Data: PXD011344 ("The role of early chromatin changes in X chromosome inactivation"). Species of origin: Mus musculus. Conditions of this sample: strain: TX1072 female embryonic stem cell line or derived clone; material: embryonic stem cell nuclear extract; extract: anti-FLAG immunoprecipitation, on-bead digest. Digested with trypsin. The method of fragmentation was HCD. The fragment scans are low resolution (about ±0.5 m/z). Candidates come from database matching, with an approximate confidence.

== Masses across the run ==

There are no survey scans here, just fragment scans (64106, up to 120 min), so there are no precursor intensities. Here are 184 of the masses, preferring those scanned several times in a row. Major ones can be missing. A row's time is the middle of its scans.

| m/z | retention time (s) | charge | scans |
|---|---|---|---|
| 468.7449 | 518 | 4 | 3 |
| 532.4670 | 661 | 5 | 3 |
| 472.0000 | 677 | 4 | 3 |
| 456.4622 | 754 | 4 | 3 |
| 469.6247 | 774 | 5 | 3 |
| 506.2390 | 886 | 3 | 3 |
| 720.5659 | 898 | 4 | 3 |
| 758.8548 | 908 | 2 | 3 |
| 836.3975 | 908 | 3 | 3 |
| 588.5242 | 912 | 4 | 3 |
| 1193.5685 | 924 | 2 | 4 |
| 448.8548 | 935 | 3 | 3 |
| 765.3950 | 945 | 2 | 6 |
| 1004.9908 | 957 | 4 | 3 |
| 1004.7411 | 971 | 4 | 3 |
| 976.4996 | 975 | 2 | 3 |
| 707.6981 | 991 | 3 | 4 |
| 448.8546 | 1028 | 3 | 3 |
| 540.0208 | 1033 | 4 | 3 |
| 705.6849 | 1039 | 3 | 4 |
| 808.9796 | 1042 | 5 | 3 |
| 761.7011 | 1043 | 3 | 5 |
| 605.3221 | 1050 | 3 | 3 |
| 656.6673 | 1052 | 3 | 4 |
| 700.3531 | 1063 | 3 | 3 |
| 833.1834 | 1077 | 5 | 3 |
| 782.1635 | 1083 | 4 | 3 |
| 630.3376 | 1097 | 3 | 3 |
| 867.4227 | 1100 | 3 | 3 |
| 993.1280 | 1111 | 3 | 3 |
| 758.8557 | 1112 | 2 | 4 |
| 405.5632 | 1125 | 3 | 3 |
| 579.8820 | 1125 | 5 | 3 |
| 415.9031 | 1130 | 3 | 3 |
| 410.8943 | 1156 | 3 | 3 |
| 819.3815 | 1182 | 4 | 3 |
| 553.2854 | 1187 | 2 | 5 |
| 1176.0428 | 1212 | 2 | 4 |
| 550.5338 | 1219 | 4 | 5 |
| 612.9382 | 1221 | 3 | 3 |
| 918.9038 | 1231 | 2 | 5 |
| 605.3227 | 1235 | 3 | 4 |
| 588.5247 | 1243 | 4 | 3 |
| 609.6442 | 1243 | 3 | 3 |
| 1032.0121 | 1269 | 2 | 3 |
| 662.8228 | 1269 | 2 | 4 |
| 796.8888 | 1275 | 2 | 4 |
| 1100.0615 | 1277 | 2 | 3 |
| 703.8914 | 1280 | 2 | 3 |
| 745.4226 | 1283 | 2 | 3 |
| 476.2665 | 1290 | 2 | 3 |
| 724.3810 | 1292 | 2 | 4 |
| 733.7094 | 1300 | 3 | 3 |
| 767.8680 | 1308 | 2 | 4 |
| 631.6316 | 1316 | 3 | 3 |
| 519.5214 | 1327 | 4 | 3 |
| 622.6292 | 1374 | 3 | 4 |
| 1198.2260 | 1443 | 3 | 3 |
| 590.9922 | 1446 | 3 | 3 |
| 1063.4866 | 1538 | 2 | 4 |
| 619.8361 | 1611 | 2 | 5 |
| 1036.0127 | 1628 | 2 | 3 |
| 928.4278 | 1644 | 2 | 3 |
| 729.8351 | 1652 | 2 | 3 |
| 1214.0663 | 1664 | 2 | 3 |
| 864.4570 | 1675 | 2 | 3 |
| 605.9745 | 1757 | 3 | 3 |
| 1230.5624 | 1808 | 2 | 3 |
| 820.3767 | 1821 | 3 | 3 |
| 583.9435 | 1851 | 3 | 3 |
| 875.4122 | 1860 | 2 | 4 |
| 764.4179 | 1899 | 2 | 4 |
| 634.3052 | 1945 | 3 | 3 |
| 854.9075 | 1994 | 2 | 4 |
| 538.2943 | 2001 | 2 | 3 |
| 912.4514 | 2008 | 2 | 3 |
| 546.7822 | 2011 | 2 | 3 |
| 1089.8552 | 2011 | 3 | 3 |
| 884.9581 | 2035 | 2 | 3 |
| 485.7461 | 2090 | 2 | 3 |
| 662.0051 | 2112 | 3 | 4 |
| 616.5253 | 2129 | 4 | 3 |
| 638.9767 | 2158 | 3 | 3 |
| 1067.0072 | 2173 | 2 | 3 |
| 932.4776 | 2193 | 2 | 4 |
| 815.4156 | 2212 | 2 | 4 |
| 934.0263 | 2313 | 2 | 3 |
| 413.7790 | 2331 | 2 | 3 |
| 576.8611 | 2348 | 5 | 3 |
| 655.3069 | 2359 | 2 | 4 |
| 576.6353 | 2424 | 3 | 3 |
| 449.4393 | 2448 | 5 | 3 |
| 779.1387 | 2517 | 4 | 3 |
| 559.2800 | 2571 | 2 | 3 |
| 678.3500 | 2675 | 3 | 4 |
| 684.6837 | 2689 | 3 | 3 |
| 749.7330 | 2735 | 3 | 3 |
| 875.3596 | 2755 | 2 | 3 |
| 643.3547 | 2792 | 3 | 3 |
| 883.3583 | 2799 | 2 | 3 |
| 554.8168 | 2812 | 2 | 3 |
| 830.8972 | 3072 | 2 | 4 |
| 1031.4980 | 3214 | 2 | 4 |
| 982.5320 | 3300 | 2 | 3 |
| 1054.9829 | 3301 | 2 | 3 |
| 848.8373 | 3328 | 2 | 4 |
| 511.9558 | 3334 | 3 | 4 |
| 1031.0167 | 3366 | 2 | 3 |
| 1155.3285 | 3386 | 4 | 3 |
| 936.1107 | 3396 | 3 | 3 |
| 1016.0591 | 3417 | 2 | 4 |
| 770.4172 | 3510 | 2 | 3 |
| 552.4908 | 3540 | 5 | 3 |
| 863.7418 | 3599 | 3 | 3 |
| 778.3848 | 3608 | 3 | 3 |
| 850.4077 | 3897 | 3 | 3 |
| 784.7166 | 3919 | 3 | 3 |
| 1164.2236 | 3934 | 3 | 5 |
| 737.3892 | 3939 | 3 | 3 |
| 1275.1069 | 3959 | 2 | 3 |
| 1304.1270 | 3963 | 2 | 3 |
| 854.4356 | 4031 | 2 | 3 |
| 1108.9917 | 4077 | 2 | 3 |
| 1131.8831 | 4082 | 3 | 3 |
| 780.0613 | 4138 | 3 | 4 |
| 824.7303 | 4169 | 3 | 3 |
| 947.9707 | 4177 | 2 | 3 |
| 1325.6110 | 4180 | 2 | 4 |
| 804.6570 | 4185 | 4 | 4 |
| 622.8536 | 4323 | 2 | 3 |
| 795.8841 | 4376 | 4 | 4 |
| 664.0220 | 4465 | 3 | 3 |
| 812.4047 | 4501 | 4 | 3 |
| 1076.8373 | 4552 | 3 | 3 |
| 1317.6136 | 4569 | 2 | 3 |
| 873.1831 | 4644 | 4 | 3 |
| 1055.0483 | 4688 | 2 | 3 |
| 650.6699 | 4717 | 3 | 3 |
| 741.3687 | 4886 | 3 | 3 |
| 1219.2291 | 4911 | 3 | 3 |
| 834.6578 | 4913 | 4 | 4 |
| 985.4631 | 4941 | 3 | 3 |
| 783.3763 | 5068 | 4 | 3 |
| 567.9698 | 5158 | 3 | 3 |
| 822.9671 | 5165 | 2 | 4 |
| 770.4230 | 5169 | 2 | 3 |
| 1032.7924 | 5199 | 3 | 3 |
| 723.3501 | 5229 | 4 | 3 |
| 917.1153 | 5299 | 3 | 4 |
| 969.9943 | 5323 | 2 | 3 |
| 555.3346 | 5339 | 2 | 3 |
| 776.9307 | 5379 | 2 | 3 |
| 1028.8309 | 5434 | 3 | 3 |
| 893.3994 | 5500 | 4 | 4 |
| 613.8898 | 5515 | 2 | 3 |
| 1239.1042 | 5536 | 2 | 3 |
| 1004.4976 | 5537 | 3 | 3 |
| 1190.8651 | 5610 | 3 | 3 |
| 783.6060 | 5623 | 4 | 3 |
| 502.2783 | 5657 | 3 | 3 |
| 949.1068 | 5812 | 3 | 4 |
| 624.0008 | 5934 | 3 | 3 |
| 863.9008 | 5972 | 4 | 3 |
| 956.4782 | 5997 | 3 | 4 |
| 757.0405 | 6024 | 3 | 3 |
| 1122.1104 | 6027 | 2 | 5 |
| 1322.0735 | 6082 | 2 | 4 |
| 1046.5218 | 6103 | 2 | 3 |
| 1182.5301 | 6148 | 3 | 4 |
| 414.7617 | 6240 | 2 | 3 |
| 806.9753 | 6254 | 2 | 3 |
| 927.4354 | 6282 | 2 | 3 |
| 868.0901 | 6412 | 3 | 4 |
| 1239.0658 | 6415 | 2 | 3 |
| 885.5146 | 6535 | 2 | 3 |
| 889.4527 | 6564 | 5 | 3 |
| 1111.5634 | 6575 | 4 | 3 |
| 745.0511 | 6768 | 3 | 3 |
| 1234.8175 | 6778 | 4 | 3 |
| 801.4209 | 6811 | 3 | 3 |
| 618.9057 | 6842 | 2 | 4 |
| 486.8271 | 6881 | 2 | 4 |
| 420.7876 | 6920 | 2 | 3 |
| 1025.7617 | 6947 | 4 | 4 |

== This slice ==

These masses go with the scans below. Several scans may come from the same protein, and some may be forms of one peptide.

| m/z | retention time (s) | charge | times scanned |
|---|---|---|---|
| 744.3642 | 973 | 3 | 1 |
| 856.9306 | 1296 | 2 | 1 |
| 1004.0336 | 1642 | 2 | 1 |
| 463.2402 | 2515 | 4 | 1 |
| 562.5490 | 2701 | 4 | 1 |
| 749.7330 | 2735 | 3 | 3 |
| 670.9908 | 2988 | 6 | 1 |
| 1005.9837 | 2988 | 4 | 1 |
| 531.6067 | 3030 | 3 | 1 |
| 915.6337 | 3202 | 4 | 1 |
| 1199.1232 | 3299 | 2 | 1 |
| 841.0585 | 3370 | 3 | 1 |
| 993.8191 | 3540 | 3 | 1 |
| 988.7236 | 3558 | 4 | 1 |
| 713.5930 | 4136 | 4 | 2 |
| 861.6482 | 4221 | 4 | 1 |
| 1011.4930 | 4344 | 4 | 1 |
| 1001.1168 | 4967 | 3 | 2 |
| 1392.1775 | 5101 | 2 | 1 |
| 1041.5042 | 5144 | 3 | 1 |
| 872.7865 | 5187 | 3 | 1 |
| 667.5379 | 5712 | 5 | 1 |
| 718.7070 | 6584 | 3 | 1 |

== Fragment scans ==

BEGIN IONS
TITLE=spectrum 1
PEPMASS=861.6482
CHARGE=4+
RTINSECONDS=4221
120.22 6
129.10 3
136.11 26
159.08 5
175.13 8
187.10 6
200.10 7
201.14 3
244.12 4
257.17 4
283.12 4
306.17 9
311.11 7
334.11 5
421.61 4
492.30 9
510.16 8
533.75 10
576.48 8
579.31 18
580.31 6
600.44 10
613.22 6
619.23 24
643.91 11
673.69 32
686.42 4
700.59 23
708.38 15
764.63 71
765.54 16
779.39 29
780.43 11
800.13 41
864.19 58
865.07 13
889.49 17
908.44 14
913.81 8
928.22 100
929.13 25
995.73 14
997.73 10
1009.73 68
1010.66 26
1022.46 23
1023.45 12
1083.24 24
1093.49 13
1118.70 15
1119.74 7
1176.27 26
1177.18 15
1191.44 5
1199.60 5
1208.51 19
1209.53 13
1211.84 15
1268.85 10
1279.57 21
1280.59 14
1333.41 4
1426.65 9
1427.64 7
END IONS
What each peak is:
175.13,y1
306.17,y2
492.30,y3
579.31,y4
708.38,y5
779.39,y6
908.44,y7
1022.46,y8
1093.49,y9
1208.51,y10
1279.57,y11
1426.65,y12
1199.60,b10
600.44,b10^2
643.91,b11^2
700.59,b12^2
764.63,b13^2
800.13,b14^2
864.19,b15^2
928.22,b16^2
619.23,b16^3
1009.73,b17^2
673.69,b17^3
1083.24,b18^2
1118.70,b19^2
1176.27,b20^2
1211.84,b21^2
1268.85,b22^2
1333.41,b23^2
889.49,b23^3
1191.44,y10-NH3
533.75,b14^3 or b9-H2O^2
120.22,Imm-F
136.11,Imm-Y
580.31,y4 13C
780.43,y6 13C
1023.45,y8 13C
1209.53,y10 13C
1280.59,y11 13C
1427.64,y12 13C
Top hit: ASQRRQDLEDSLQAQQYFADANEAESWMR (confidence 0.99)

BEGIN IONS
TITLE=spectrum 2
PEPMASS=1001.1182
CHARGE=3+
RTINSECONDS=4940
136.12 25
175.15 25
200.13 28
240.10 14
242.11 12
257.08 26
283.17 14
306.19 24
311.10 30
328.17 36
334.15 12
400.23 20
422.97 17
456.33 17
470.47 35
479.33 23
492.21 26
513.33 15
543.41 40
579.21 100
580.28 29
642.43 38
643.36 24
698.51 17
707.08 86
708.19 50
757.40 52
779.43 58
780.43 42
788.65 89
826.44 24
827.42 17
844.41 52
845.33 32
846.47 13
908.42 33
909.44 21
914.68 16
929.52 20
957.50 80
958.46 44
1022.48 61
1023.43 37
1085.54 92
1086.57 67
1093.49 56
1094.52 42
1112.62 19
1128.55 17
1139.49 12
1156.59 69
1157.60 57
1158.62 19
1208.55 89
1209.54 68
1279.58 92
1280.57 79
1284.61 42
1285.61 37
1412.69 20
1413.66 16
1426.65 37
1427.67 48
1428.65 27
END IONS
Relative to scan 1, the neutral mass is about 442.23 Da lighter. Shared peaks include that scan's y4, y6, y7, y8, y9, y10, y11 and y12. Shifted by that mass, divided by the ion's charge: that scan's b10 to 757.40 (b6 here), b11^2 to 422.97 (b7^2 here), b12^2 to 479.33 (b8^2 here), b13^2 to 543.41 (b9^2 here), b16^2 to 707.08 (b12^2 here).
What each peak is:
175.15,y1
306.19,y2
492.21,y3
579.21,y4
779.43,y6
908.42,y7
1022.48,y8
1093.49,y9
1208.55,y10
1279.58,y11
1426.65,y12
400.23,b3
513.33,b4
642.43,b5
757.40,b6
844.41,b7
422.97,b7^2
957.50,b8
479.33,b8^2
1085.54,b9
543.41,b9^2
1156.59,b10
1284.61,b11
1412.69,b12
707.08,b12^2
788.65,b13^2
826.44,b7-H2O
929.52,a8
1128.55,a10
257.08,b4^2 or a2
1139.49,b10-NH3 or b20-NH3^2
136.12,Imm-Y
580.28,y4 13C
845.33,b7 13C
909.44,y7 13C
958.46,b8 13C
1023.43,y8 13C
1086.57,b9 13C
1094.52,y9 13C
1157.60,b10 13C
1209.54,y10 13C
1280.57,y11 13C
1285.61,b11 13C
1413.66,b12 13C
Top hit: RQDLEDSLQAQQYFADANEAESWMR (confidence 0.99)

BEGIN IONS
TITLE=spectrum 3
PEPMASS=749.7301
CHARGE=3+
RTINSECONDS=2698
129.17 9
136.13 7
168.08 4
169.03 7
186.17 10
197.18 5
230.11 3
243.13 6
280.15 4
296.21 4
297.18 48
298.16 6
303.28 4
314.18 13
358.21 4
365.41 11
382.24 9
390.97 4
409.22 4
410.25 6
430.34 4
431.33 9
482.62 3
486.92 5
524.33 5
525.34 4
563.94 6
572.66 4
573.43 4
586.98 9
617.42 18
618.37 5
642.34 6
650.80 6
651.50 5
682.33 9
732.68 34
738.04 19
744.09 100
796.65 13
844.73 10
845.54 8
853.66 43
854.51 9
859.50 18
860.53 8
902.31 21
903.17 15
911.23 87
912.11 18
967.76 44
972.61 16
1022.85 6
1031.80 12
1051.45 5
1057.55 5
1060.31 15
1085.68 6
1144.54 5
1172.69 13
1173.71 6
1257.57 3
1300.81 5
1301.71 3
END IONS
What each peak is:
303.28,y2
431.33,y3
617.42,y5
859.50,y7
430.34,y7^2
972.61,y8
486.92,y8^2
1085.68,y9
1172.69,y10
586.98,y10^2
1300.81,y11
732.68,y12^2
796.65,y13^2
853.66,y14^2
911.23,y15^2
967.76,y16^2
1031.80,y17^2
1060.31,y18^2
186.17,b2
314.18,b3
129.17,y1-H2O
168.08,b2-H2O
169.03,b2-NH3
296.21,b3-H2O
297.18,b3-NH3
409.22,b4-H2O
410.25,b4-NH3
524.33,b5-H2O
1057.55,b9-H2O
1144.54,b10-H2O
1257.57,b11-H2O
844.73,b15^2 or y14-H2O^2
744.09,prec-H2O^3
136.13,Imm-Y
618.37,y5 13C
860.53,y7 13C
1173.71,y10 13C
1301.71,y11 13C
Top hit: QGQIDNQYQSLLELGEKRK (confidence 0.99)

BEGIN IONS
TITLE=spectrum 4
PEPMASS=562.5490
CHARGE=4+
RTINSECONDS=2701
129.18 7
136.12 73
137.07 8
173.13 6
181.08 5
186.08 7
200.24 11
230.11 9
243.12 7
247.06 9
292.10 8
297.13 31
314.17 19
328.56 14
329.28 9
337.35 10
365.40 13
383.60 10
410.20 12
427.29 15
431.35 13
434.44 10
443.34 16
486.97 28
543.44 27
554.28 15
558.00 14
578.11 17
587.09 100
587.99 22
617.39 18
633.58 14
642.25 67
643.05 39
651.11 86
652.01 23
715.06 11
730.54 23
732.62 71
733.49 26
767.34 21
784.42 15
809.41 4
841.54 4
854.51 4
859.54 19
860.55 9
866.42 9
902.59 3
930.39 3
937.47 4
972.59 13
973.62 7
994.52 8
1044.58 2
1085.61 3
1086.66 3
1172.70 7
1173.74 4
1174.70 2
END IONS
The same neutral mass as scan 3, at another charge and at about the same time. Recurring here: scan 3's y5, y7, y8, y8^2, y9, y10, y10^2 and y12^2.
What each peak is:
431.35,y3
617.39,y5
730.54,y6
859.54,y7
972.59,y8
486.97,y8^2
1085.61,y9
1172.70,y10
587.09,y10^2
651.11,y11^2
434.44,y11^3
732.62,y12^2
186.08,b2
314.17,b3
427.29,b4
784.42,b7
129.18,y1-H2O
841.54,y7-H2O
578.11,y10-H2O^2
297.13,b3-NH3
410.20,b4-NH3
767.34,b7-NH3
930.39,b8-NH3
543.44,y9^2 or y4-NH3
136.12,Imm-Y
860.55,y7 13C
973.62,y8 13C
1086.66,y9 13C
1173.74,y10 13C
Top hit: QGQIDNQYQSLLELGEKRK (confidence 0.99)

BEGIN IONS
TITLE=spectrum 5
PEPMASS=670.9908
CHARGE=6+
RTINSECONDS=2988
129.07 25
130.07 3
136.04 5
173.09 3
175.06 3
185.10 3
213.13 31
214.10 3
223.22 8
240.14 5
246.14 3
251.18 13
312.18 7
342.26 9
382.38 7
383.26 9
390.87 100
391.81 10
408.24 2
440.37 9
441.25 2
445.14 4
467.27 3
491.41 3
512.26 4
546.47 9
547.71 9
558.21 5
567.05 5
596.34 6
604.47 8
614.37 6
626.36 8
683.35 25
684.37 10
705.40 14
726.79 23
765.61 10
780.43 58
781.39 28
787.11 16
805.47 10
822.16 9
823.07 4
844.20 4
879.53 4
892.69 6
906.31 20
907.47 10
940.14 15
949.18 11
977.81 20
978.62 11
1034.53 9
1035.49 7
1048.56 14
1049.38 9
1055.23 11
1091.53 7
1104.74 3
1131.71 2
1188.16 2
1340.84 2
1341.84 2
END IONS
What each peak is:
175.06,y1
246.14,y2
383.26,y3
512.26,y4
626.36,y5
683.35,y6
342.26,y6^2
780.43,y7
390.87,y7^2
879.53,y8
440.37,y8^2
1091.53,y10
546.47,y10^2
251.18,b2
467.27,b4
614.37,b5
906.31,b7
1034.53,b8
1131.71,b9
765.61,b13^2
822.16,b14^2
977.81,b25^3
1048.56,b27^3
596.34,b5-H2O
223.22,a2
136.04,Imm-Y
684.37,y6 13C
781.39,y7 13C
907.47,b7 13C
1035.49,b8 13C
Top hit: HLESFYEKPPPGFIKEDETKPEDCIPDVPGNEHAR (confidence 0.99)

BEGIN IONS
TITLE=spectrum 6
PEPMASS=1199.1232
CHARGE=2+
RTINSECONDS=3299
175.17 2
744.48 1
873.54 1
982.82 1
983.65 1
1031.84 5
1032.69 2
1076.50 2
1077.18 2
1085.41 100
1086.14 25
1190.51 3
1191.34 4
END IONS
What each peak is:
175.17,y1
744.48,y7
873.54,y8
1085.41,y20^2
Top hit: LDPAQSASRENLLEEQGSIALR (confidence 0.60)

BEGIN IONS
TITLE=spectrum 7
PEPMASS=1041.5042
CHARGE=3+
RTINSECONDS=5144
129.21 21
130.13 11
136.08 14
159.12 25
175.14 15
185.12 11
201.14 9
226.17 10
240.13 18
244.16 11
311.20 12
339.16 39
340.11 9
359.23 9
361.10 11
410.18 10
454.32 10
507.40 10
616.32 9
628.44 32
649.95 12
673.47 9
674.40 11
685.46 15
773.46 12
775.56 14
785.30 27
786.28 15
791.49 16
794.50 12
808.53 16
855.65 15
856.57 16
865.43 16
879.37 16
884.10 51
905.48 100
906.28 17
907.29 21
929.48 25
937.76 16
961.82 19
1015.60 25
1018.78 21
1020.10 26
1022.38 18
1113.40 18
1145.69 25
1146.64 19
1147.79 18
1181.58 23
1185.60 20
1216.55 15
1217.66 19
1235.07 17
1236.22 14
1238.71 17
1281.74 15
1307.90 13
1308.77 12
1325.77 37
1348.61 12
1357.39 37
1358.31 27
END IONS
What each peak is:
175.14,y1
359.23,y3
244.16,y4^2
616.32,y5
907.29,y7
454.32,y7^2
1022.38,y8
1185.60,y9
685.46,y11^2
791.49,y13^2
1235.07,y21^2
1357.39,y23^2
905.48,y23^3
240.13,b2
339.16,b3
410.18,b4
884.10,b8
311.20,a3
507.40,b5 or b9^2
136.08,Imm-Y
Top hit: [Gln->pyro-Glu]-QQVAPM[Oxidation]DDETGKELVLALYDYQEKSPR (confidence 0.99)

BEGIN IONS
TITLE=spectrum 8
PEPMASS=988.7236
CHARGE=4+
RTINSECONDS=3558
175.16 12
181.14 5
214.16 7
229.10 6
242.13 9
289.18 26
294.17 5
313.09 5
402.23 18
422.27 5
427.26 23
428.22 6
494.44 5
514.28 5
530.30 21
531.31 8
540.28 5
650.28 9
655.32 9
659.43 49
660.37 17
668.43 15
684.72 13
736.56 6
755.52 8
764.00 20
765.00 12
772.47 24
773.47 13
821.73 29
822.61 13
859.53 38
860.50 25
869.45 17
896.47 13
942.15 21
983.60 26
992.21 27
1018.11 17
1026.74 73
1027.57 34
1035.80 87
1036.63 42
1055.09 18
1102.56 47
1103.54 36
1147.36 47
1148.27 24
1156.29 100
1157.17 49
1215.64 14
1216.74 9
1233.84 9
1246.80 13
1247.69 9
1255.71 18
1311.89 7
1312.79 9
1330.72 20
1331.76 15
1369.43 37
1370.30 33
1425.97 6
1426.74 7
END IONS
What each peak is:
175.16,y1
289.18,y2
402.23,y3
530.30,y4
659.43,y5
772.47,y6
859.53,y7
494.44,y8^2
1102.56,y9
1215.64,y10
1330.72,y11
821.73,y14^2
942.15,y17^2
764.00,b13^2
869.45,b15^2
992.21,b18^2
1035.80,b19^2
1156.29,b22^2
1311.89,b25^2
1369.43,b26^2
1425.97,b27^2
755.52,y6-NH3
1426.74,y12-NH3
1026.74,b19-H2O^2
531.31,y4 13C
660.37,y5 13C
773.47,y6 13C
860.50,y7 13C
1103.54,y9 13C
1216.74,y10 13C
1331.76,y11 13C
Top hit: FQDDRVTNGVHQEPNTGSSPGSPTLDIDQSIEQLNR (confidence 0.90)

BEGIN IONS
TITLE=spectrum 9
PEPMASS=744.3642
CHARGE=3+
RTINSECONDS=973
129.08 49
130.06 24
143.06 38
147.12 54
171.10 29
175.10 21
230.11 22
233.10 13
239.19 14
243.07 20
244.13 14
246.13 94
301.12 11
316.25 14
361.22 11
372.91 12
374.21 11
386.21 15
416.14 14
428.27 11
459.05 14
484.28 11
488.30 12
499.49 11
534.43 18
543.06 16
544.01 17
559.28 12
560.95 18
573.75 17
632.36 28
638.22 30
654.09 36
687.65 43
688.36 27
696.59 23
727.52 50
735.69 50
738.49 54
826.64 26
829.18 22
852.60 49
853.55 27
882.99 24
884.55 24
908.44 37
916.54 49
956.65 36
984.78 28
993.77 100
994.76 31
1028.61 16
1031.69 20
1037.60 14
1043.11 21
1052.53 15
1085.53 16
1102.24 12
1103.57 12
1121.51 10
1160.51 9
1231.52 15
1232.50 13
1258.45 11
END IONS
What each peak is:
147.12,y1
246.13,y2
361.22,y3
632.36,y6
1231.52,y11
852.60,y16^2
654.09,y18^3
687.65,y19^3
171.10,b2
993.77,b19^2
1043.11,b20^2
129.08,y1-H2O
1085.53,y10-NH3
143.06,a2
916.54,y8 or y17^2
738.49,prec-H2O^3
1232.50,y11 13C
Top hit: AVTQKGNAMVEEGHFAAEDVK (confidence 0.99)

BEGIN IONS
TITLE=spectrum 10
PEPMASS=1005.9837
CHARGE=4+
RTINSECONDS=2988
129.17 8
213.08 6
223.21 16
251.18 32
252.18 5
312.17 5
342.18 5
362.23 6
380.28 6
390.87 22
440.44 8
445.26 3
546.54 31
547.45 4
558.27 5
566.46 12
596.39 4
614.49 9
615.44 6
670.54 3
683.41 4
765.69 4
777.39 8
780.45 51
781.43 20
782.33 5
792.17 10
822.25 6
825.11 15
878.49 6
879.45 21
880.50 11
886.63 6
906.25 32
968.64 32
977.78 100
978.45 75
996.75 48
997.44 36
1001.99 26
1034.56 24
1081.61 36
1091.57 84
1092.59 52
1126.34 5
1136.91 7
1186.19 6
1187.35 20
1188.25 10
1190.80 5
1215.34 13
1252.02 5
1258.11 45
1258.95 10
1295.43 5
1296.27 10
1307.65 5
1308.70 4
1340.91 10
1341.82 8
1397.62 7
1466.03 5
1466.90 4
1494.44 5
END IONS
The same neutral mass as scan 5, at another charge and at about the same time. Shared peaks include that scan's y6, y6^2, y7, y7^2, y8, y8^2, y10 and y10^2.
What each peak is:
683.41,y6
342.18,y6^2
780.45,y7
390.87,y7^2
879.45,y8
440.44,y8^2
1091.57,y10
546.54,y10^2
825.11,y15^2
1494.44,y27^2
996.75,y27^3
1136.91,y30^3
1295.43,y34^3
251.18,b2
380.28,b3
777.39,b6
1034.56,b8
566.46,b9^2
1187.35,b20^2
792.17,b20^3
1466.03,b25^2
977.78,b25^3
1081.61,b28^3
362.23,b3-H2O
596.39,b5-H2O
223.21,a2
878.49,a7
614.49,b5 or b10^2
781.43,y7 13C
880.50,y8 13C
1092.59,y10 13C
Top hit: HLESFYEKPPPGFIKEDETKPEDCIPDVPGNEHAR (confidence 0.98)

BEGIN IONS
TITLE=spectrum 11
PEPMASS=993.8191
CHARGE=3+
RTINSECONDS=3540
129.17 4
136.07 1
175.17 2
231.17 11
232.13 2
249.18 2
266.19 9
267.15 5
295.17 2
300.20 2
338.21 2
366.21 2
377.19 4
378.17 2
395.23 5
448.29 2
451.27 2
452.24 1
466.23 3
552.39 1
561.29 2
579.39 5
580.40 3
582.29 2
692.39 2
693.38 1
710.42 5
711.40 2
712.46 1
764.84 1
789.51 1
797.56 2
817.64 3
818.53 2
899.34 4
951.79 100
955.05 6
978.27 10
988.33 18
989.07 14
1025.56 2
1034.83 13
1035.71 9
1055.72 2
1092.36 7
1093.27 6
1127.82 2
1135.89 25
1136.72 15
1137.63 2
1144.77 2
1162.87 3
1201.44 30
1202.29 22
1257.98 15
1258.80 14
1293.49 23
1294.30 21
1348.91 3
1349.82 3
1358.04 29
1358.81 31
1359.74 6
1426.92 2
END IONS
What each peak is:
817.64,y15^2
978.27,y18^2
1034.83,y19^2
1092.36,y20^2
1201.44,y22^2
1257.98,y23^2
1293.49,y24^2
1358.04,y25^2
266.19,b2
395.23,b3
466.23,b4
579.39,b5
710.42,b6
1025.56,b9
1348.91,y25-H2O^2
249.18,b2-NH3
377.19,b3-H2O
1135.89,y21^2 or b21-H2O^2
711.40,b6 13C
Top hit: KHEALMSDLSAYGSSIQALREQAQSCR (confidence 0.99)

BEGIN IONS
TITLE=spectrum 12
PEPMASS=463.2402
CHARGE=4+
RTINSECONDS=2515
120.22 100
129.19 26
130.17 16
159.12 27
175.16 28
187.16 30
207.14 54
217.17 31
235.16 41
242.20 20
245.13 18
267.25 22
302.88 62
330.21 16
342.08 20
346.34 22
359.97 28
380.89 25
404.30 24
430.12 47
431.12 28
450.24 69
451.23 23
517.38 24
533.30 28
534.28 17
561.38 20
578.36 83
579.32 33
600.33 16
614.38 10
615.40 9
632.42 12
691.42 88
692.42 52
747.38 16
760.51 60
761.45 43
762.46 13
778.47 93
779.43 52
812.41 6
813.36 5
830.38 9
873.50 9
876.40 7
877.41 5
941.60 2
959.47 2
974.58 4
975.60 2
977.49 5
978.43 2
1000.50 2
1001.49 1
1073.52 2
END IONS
What each peak is:
404.30,y3
517.38,y4
760.51,y6
380.89,y6^2
873.50,y7
974.58,y8
533.30,b4
267.25,b4^2
632.42,b5
747.38,b6
876.40,b7
977.49,b8
129.19,y1-H2O
245.13,b2-NH3
614.38,b5-H2O
959.47,b8-H2O
1073.52,b9-NH3
120.22,Imm-F
159.12,Imm-W
975.60,y8 13C
978.43,b8 13C
Top hit: FNRDVDETIGWIKEK (confidence 0.99)

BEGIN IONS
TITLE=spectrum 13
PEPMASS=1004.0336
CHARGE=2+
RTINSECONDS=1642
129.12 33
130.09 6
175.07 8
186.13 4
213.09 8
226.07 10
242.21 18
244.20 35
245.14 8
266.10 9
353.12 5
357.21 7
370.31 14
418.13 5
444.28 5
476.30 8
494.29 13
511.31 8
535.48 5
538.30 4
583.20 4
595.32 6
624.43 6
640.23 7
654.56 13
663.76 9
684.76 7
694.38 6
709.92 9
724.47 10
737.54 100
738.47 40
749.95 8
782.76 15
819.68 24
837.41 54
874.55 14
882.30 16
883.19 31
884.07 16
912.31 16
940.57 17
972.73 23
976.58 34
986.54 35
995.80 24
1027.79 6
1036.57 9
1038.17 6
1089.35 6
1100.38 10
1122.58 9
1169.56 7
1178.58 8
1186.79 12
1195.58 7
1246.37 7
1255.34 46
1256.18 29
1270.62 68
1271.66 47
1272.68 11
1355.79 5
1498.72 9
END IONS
What each peak is:
244.20,y2
357.21,y3
444.28,y4
737.54,y7
1169.56,y11
819.68,y15^2
242.21,b2
370.31,b3
595.32,b5
724.47,b6
1270.62,b11
129.12,y1-H2O
874.55,y16-H2O^2
995.80,prec-NH3^2
738.47,y7 13C
1271.66,b11 13C
Top hit: KLKPQENGMEDPPVSLPK (confidence 0.99)

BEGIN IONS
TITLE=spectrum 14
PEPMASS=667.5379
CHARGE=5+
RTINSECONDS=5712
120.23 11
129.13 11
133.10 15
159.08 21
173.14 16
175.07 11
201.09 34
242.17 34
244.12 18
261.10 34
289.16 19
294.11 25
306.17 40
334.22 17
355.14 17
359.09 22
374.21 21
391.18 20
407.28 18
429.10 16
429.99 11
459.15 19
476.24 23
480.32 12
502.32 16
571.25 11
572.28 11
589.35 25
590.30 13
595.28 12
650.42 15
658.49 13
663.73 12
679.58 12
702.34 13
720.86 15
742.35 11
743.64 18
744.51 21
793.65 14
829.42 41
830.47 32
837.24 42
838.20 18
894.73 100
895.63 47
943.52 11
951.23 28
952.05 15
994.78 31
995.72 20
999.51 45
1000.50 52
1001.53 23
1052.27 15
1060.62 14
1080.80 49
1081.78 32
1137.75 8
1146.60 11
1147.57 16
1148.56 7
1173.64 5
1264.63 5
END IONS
What each peak is:
334.22,y5^2
679.58,y11^2
793.65,y13^2
837.24,y14^2
894.73,y15^2
951.23,y16^2
994.78,y17^2
1052.27,y18^2
720.86,y19^3
476.24,b4
589.35,b5
702.34,b6
129.13,y1-H2O
459.15,b4-NH3
571.25,b5-H2O
1060.62,y8 or b9
1080.80,y19^2 or b20^2
120.23,Imm-F
590.30,b5 13C
Top hit: QEAFLLNEDLGDSLDSVEALLKKHEDFEK selected as M+1 (confidence 0.98)

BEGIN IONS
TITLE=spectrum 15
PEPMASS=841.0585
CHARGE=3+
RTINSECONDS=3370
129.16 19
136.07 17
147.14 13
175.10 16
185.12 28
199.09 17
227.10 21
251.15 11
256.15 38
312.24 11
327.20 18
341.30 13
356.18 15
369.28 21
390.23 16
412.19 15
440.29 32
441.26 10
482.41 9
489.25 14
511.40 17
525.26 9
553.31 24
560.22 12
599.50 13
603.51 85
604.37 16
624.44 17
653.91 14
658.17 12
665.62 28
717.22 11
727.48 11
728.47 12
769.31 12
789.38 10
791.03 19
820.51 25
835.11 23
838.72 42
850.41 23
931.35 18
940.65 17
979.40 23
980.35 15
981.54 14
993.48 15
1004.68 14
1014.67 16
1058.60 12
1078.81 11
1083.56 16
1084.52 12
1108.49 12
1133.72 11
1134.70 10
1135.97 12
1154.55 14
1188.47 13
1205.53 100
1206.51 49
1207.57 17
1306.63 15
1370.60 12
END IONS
What each peak is:
147.14,y1
390.23,y3
489.25,y4
850.41,y7
979.40,y8
1108.49,y9
1205.53,y10
603.51,y10^2
1306.63,y11
653.91,y11^2
1133.72,y21^2
185.12,b2
256.15,b3
369.28,b4
440.29,b5
553.31,b6
624.44,b7
599.50,b13-H2O^2
341.30,a4
1188.47,y10-NH3 or b23^2
835.11,prec-H2O^3
441.26,b5 13C
980.35,y8 13C
1206.51,y10 13C
Top hit: LAALALASSENSSTPEECEEVNEK (confidence 0.99)

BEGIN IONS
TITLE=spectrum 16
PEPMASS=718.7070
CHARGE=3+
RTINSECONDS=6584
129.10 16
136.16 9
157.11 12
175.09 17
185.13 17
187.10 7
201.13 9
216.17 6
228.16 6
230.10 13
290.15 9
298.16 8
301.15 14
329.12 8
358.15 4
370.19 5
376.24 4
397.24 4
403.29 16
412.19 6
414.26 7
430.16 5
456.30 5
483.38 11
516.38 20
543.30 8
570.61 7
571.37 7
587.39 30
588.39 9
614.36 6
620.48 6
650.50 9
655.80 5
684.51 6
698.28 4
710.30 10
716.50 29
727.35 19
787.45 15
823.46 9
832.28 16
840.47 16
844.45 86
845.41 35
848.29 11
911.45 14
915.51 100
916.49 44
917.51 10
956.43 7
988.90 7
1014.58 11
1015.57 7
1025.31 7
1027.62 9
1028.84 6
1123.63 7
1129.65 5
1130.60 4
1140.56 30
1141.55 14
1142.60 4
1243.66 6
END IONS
What each peak is:
175.09,y1
290.15,y2
403.29,y3
516.38,y4
587.39,y5
716.50,y6
787.45,y7
844.45,y8
915.51,y9
1014.58,y10
1129.65,y11
1243.66,y12
185.13,b2
298.16,b3
412.19,b4
483.38,b5
727.35,b7
840.47,b8
911.45,b9
1140.56,b11
620.48,b12^2
655.80,b13^2
684.51,b14^2
710.30,b7-NH3
823.46,b8-NH3
1123.63,b11-NH3
157.11,a2 or y1-H2O
588.39,y5 13C
845.41,y8 13C
916.49,y9 13C
1015.57,y10 13C
1130.60,y11 13C
1141.55,b11 13C
Top hit: ALINADELANDVAGAEALLDR (confidence 0.99)

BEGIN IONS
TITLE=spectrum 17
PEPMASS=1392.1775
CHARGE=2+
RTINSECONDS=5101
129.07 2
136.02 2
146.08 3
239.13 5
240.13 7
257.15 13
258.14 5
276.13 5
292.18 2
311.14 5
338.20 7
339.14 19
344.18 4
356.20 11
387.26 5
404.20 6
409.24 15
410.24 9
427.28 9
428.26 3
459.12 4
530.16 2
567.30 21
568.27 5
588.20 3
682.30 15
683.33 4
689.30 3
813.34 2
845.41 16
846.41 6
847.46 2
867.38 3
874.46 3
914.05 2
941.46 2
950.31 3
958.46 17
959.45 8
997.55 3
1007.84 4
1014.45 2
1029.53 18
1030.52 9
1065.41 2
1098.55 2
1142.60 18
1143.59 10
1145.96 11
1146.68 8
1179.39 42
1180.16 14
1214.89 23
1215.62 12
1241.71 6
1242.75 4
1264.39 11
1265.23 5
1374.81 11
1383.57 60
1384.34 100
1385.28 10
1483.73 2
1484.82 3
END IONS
What each peak is:
276.13,y2
404.20,y3
567.30,y4
682.30,y5
845.41,y6
958.46,y7
1029.53,y8
1142.60,y9
1241.71,y10
1483.73,y12
1179.39,y20^2
1214.89,y21^2
1264.39,y22^2
257.15,b2
356.20,b3
427.28,b4
1014.45,b9
129.07,y1-H2O
387.26,y3-NH3
941.46,y7-NH3
239.13,b2-H2O
240.13,b2-NH3
338.20,b3-H2O
339.14,b3-NH3
409.24,b4-H2O
867.38,b8-H2O
997.55,b9-NH3
1098.55,b10-NH3
1383.57,prec-H2O^2
136.02,Imm-Y
428.26,b4 13C
568.27,y4 13C
683.33,y5 13C
846.41,y6 13C
959.45,y7 13C
1030.52,y8 13C
1143.59,y9 13C
1242.75,y10 13C
Top hit: QQVAPMDDETGKELVLALYDYQEK (confidence 0.99)

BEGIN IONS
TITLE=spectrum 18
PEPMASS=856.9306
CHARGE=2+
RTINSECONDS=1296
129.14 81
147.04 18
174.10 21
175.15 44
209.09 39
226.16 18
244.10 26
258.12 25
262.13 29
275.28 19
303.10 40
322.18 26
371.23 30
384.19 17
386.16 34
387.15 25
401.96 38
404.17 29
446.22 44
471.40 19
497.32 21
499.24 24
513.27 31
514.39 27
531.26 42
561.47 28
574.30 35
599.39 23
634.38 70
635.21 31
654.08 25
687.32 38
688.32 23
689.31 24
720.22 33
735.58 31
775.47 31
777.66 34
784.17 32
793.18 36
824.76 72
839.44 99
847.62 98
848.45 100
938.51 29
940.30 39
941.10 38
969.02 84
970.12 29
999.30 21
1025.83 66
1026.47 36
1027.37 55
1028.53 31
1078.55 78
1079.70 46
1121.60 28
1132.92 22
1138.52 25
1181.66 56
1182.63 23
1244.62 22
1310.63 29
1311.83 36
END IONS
What each peak is:
147.04,y1
275.28,y2
446.22,y4
574.30,y5
687.32,y6
1078.55,y9
1181.66,y10
1310.63,y11
720.22,y12^2
777.66,y13^2
401.96,b4
531.26,b5
634.38,b6
1138.52,b10
129.14,y1-H2O
258.12,y2-NH3
371.23,y3-H2O
384.19,b4-H2O
1121.60,b10-NH3
513.27,b5-H2O or b9^2
847.62,prec-H2O^2
635.21,b6 13C
1079.70,y9 13C
1182.63,y10 13C
Top hit: TGDKECPFFIKGNQK selected as M+1 (confidence 0.99)

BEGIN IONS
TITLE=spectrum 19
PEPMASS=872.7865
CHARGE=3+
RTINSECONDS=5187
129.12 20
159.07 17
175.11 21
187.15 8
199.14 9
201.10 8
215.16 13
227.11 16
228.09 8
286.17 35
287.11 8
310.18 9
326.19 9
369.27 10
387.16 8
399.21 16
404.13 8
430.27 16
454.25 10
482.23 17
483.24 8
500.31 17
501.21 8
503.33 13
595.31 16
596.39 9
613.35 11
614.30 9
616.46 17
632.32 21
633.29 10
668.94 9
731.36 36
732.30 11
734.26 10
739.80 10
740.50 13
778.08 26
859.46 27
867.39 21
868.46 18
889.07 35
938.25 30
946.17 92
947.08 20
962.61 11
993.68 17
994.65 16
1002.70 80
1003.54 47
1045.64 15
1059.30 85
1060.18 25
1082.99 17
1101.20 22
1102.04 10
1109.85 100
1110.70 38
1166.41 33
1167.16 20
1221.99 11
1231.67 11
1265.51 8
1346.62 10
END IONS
What each peak is:
175.11,y1
404.13,y3
503.33,y4
632.32,y5
731.36,y6
859.46,y7
430.27,y7^2
1045.64,y8
1231.67,y9
616.46,y9^2
1346.62,y10
889.07,y14^2
946.17,y15^2
1002.70,y16^2
668.94,y16^3
1059.30,y17^2
1109.85,y18^2
1166.41,y19^2
286.17,b3
399.21,b4
500.31,b5
613.35,b6
387.16,y3-NH3
482.23,b5-H2O
595.31,b6-H2O
159.07,Imm-W
501.21,b5 13C
633.29,y5 13C
732.30,y6 13C
Top hit: GDILTLLNSTNKDWWKVEVNDR (confidence 0.99)

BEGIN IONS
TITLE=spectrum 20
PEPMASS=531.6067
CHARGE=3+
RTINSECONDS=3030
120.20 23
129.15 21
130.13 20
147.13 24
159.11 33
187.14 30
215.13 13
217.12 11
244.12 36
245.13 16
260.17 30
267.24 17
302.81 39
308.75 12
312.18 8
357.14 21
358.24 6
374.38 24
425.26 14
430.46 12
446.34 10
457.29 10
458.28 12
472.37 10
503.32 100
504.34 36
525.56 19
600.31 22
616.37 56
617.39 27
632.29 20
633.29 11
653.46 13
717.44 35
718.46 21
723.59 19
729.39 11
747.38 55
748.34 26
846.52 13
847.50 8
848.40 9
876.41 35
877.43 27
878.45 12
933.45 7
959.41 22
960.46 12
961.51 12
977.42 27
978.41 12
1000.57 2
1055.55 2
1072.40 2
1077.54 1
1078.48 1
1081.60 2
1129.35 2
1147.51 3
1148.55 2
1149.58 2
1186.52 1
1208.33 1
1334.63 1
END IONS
Relative to scan 12, this peptide measures about 257.13 Da lighter. The peaks in common include scan 12's b4^2, b5, b6, b7 and b8. Moved by the same mass: scan 12's y3 to 147.13 (y1 here), y4 to 260.17 (y2 here), y6 to 503.32 (y4 here), y7 to 616.37 (y5 here), y8 to 717.44 (y6 here).
What each peak is:
147.13,y1
260.17,y2
446.34,y3
503.32,y4
616.37,y5
308.75,y5^2
717.44,y6
846.52,y7
961.51,y8
723.59,y12^2
267.24,b4^2
632.29,b5
747.38,b6
374.38,b6^2
876.41,b7
977.42,b8
1147.51,b10
129.15,y1-H2O
472.37,y8-H2O^2
244.12,b2-H2O
959.41,b8-H2O
525.56,prec-H2O^3
159.11,Imm-W
504.34,y4 13C
617.39,y5 13C
633.29,b5 13C
718.46,y6 13C
748.34,b6 13C
847.50,y7 13C
960.46,b8-H2O 13C
978.41,b8 13C
1148.55,b10 13C
Top hit: FNRDVDETIGWIK (confidence 0.99)

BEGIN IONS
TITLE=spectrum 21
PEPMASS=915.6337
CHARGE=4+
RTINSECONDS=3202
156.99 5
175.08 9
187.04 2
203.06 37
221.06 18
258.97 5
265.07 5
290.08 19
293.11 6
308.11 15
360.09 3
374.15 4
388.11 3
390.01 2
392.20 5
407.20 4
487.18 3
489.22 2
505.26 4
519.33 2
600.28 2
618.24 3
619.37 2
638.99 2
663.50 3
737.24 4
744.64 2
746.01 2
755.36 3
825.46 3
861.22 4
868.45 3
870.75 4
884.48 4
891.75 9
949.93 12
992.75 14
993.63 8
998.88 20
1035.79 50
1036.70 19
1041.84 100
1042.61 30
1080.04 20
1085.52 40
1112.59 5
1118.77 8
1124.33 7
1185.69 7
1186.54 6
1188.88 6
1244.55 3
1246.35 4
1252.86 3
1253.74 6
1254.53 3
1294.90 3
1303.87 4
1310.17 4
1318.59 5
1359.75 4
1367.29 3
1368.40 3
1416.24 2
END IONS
What each peak is:
221.06,y2
308.11,y3
407.20,y4
1085.52,y18^2
293.11,b2
392.20,b3
505.26,b4
618.24,b5
755.36,b6
884.48,b7
1124.33,b19^2
1188.88,b20^2
1246.35,b21^2
1303.87,b22^2
998.88,b25^3
1041.84,b26^3
203.06,y2-H2O
290.08,y3-H2O
374.15,b3-H2O
487.18,b4-H2O
265.07,a2
Top hit: EYVLLHESSDTSELDRKEDEDDEEEEMVSDS (confidence 0.99)

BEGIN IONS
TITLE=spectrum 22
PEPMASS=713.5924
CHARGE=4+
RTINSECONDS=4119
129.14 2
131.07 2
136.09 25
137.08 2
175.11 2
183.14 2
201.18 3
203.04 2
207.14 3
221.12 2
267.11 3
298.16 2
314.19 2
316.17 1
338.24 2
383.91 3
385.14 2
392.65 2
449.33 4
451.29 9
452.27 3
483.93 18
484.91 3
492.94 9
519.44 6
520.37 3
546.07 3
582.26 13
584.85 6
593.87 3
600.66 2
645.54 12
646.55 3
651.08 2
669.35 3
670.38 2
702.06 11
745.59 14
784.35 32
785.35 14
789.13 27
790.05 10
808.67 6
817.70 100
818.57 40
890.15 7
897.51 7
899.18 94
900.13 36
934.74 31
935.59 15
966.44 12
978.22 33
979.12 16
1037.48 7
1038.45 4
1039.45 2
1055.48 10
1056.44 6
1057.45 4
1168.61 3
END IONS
Relative to scan 11, the neutral mass is about 128.09 Da lighter. The peaks in common include that scan's y15^2 and y18^2. Shifted by that mass: scan 11's b3 to 267.11 (b2 here), b4 to 338.24 (b3 here), b5 to 451.29 (b4 here), b6 to 582.26 (b5 here), b9 to 897.51 (b8 here).
What each peak is:
175.11,y1
183.14,y3^2
645.54,y11^2
702.06,y12^2
745.59,y13^2
789.13,y14^2
817.70,y15^2
899.18,y16^2
934.74,y17^2
978.22,y18^2
267.11,b2
338.24,b3
451.29,b4
582.26,b5
669.35,b6
784.35,b7
897.51,b8
449.33,b8^2
492.94,b9^2
1055.48,b10
966.44,b9-H2O
483.93,b9-H2O^2
1037.48,b10-H2O
136.09,Imm-Y
452.27,b4 13C
785.35,b7 13C
1038.45,b10-H2O 13C
1056.44,b10 13C
Top hit: HEALMSDLSAYGSSIQALREQAQSCR (confidence 0.99)

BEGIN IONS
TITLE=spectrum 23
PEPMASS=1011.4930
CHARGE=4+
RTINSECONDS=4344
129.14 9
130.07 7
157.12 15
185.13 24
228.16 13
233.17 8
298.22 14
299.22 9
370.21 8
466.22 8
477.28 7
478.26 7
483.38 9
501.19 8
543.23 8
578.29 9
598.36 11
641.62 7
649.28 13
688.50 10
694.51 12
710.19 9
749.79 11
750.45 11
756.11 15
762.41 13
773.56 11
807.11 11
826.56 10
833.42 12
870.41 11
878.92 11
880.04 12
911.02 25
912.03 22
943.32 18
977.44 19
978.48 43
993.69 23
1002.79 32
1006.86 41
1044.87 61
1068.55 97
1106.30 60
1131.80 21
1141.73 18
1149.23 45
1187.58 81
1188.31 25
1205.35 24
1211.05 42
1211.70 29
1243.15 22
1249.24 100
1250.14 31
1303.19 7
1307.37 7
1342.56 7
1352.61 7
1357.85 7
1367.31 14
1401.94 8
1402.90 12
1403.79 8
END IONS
What each peak is:
762.41,y6
833.42,y7
688.50,y12^2
1401.94,y25^2
1044.87,y28^3
1106.30,y30^3
1149.23,y31^3
1187.58,y32^3
1211.05,y33^3
1249.24,y34^3
185.13,b2
298.22,b3
483.38,b5
598.36,b6
129.14,y1-H2O
466.22,b5-NH3
157.12,a2
1068.55,b21^2 or y29^3
Top hit: ALINADELANDVAGAEALLDRHQEHKGEIDAHEDSFK selected as M+1 (confidence 0.55); else ALINADELANDVAGAEALLDRHQ[Deamidated]EHKGEIDAHEDSFK (confidence 0.15); else ALINADELAN[Deamidated]DVAGAEALLDRHQEHKGEIDAHEDSFK (confidence 0.10)

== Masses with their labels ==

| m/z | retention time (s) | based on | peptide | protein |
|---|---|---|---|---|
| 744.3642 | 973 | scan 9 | AVTQKGNAMVEEGHFAAEDVK | Sptan1 |
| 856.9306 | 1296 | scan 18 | TGDKECPFFIKGNQK selected as M+1 | rp9 |
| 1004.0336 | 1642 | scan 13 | KLKPQENGMEDPPVSLPK | Nop56 |
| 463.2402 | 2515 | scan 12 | FNRDVDETIGWIKEK | Sptan1 |
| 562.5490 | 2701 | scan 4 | QGQIDNQYQSLLELGEKRK | a variant or close relative of Sptan1 |
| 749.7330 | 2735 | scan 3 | QGQIDNQYQSLLELGEKRK | a variant or close relative of Sptan1 |
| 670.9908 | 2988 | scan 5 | HLESFYEKPPPGFIKEDETKPEDCIPDVPGNEHAR | rp9 |
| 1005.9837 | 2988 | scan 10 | HLESFYEKPPPGFIKEDETKPEDCIPDVPGNEHAR | rp9 |
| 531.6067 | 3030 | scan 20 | FNRDVDETIGWIK | Sptan1 |
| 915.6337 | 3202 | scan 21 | EYVLLHESSDTSELDRKEDEDDEEEEMVSDS | Snip1 |
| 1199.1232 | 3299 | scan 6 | LDPAQSASRENLLEEQGSIALR (uncertain) | Sptan1, if the peptide is right |
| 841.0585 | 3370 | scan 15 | LAALALASSENSSTPEECEEVNEK | Nop56 |
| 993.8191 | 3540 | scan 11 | KHEALMSDLSAYGSSIQALREQAQSCR | Sptan1 |
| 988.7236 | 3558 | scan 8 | FQDDRVTNGVHQEPNTGSSPGSPTLDIDQSIEQLNR | Tns3 |
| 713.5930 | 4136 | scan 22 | HEALMSDLSAYGSSIQALREQAQSCR | Sptan1 |
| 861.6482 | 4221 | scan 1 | ASQRRQDLEDSLQAQQYFADANEAESWMR | Sptan1 |
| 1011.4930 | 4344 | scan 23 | ALINADELANDVAGAEALLDRHQEHKGEIDAHEDSFK selected as M+1 (uncertain) | Sptan1, if the peptide is right |
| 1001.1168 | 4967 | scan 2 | RQDLEDSLQAQQYFADANEAESWMR | Sptan1 |
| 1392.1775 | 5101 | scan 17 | QQVAPMDDETGKELVLALYDYQEK | Sptan1 |
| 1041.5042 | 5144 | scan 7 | [Gln->pyro-Glu]-QQVAPM[Oxidation]DDETGKELVLALYDYQEKSPR | Sptan1 |
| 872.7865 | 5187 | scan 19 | GDILTLLNSTNKDWWKVEVNDR | Sptan1 |
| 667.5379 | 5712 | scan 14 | QEAFLLNEDLGDSLDSVEALLKKHEDFEK selected as M+1 | Sptan1 |
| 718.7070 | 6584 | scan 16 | ALINADELANDVAGAEALLDR | Sptan1 |

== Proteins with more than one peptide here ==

- Scans 1, 2, 3, 4, 7, 9, 11, 12, 14, 16, 17, 19, 20 and 22: 13 peptides of Spectrin alpha chain, non-erythrocytic 1 (Sptan1, P16546) or of its close relatives. Scans 6 and 23 may belong here too.
- Scans 5, 10 and 18: 2 peptides of Retinitis pigmentosa 9 protein homolog (rp9, P97762). These scans cover residues 39-73 and 107-121 of its 213 residues.
- Scans 13 and 15: 2 peptides of Nucleolar protein 56 (Nop56, Q9D6Z1). These scans cover residues 454-477 and 483-500 of its 580 residues.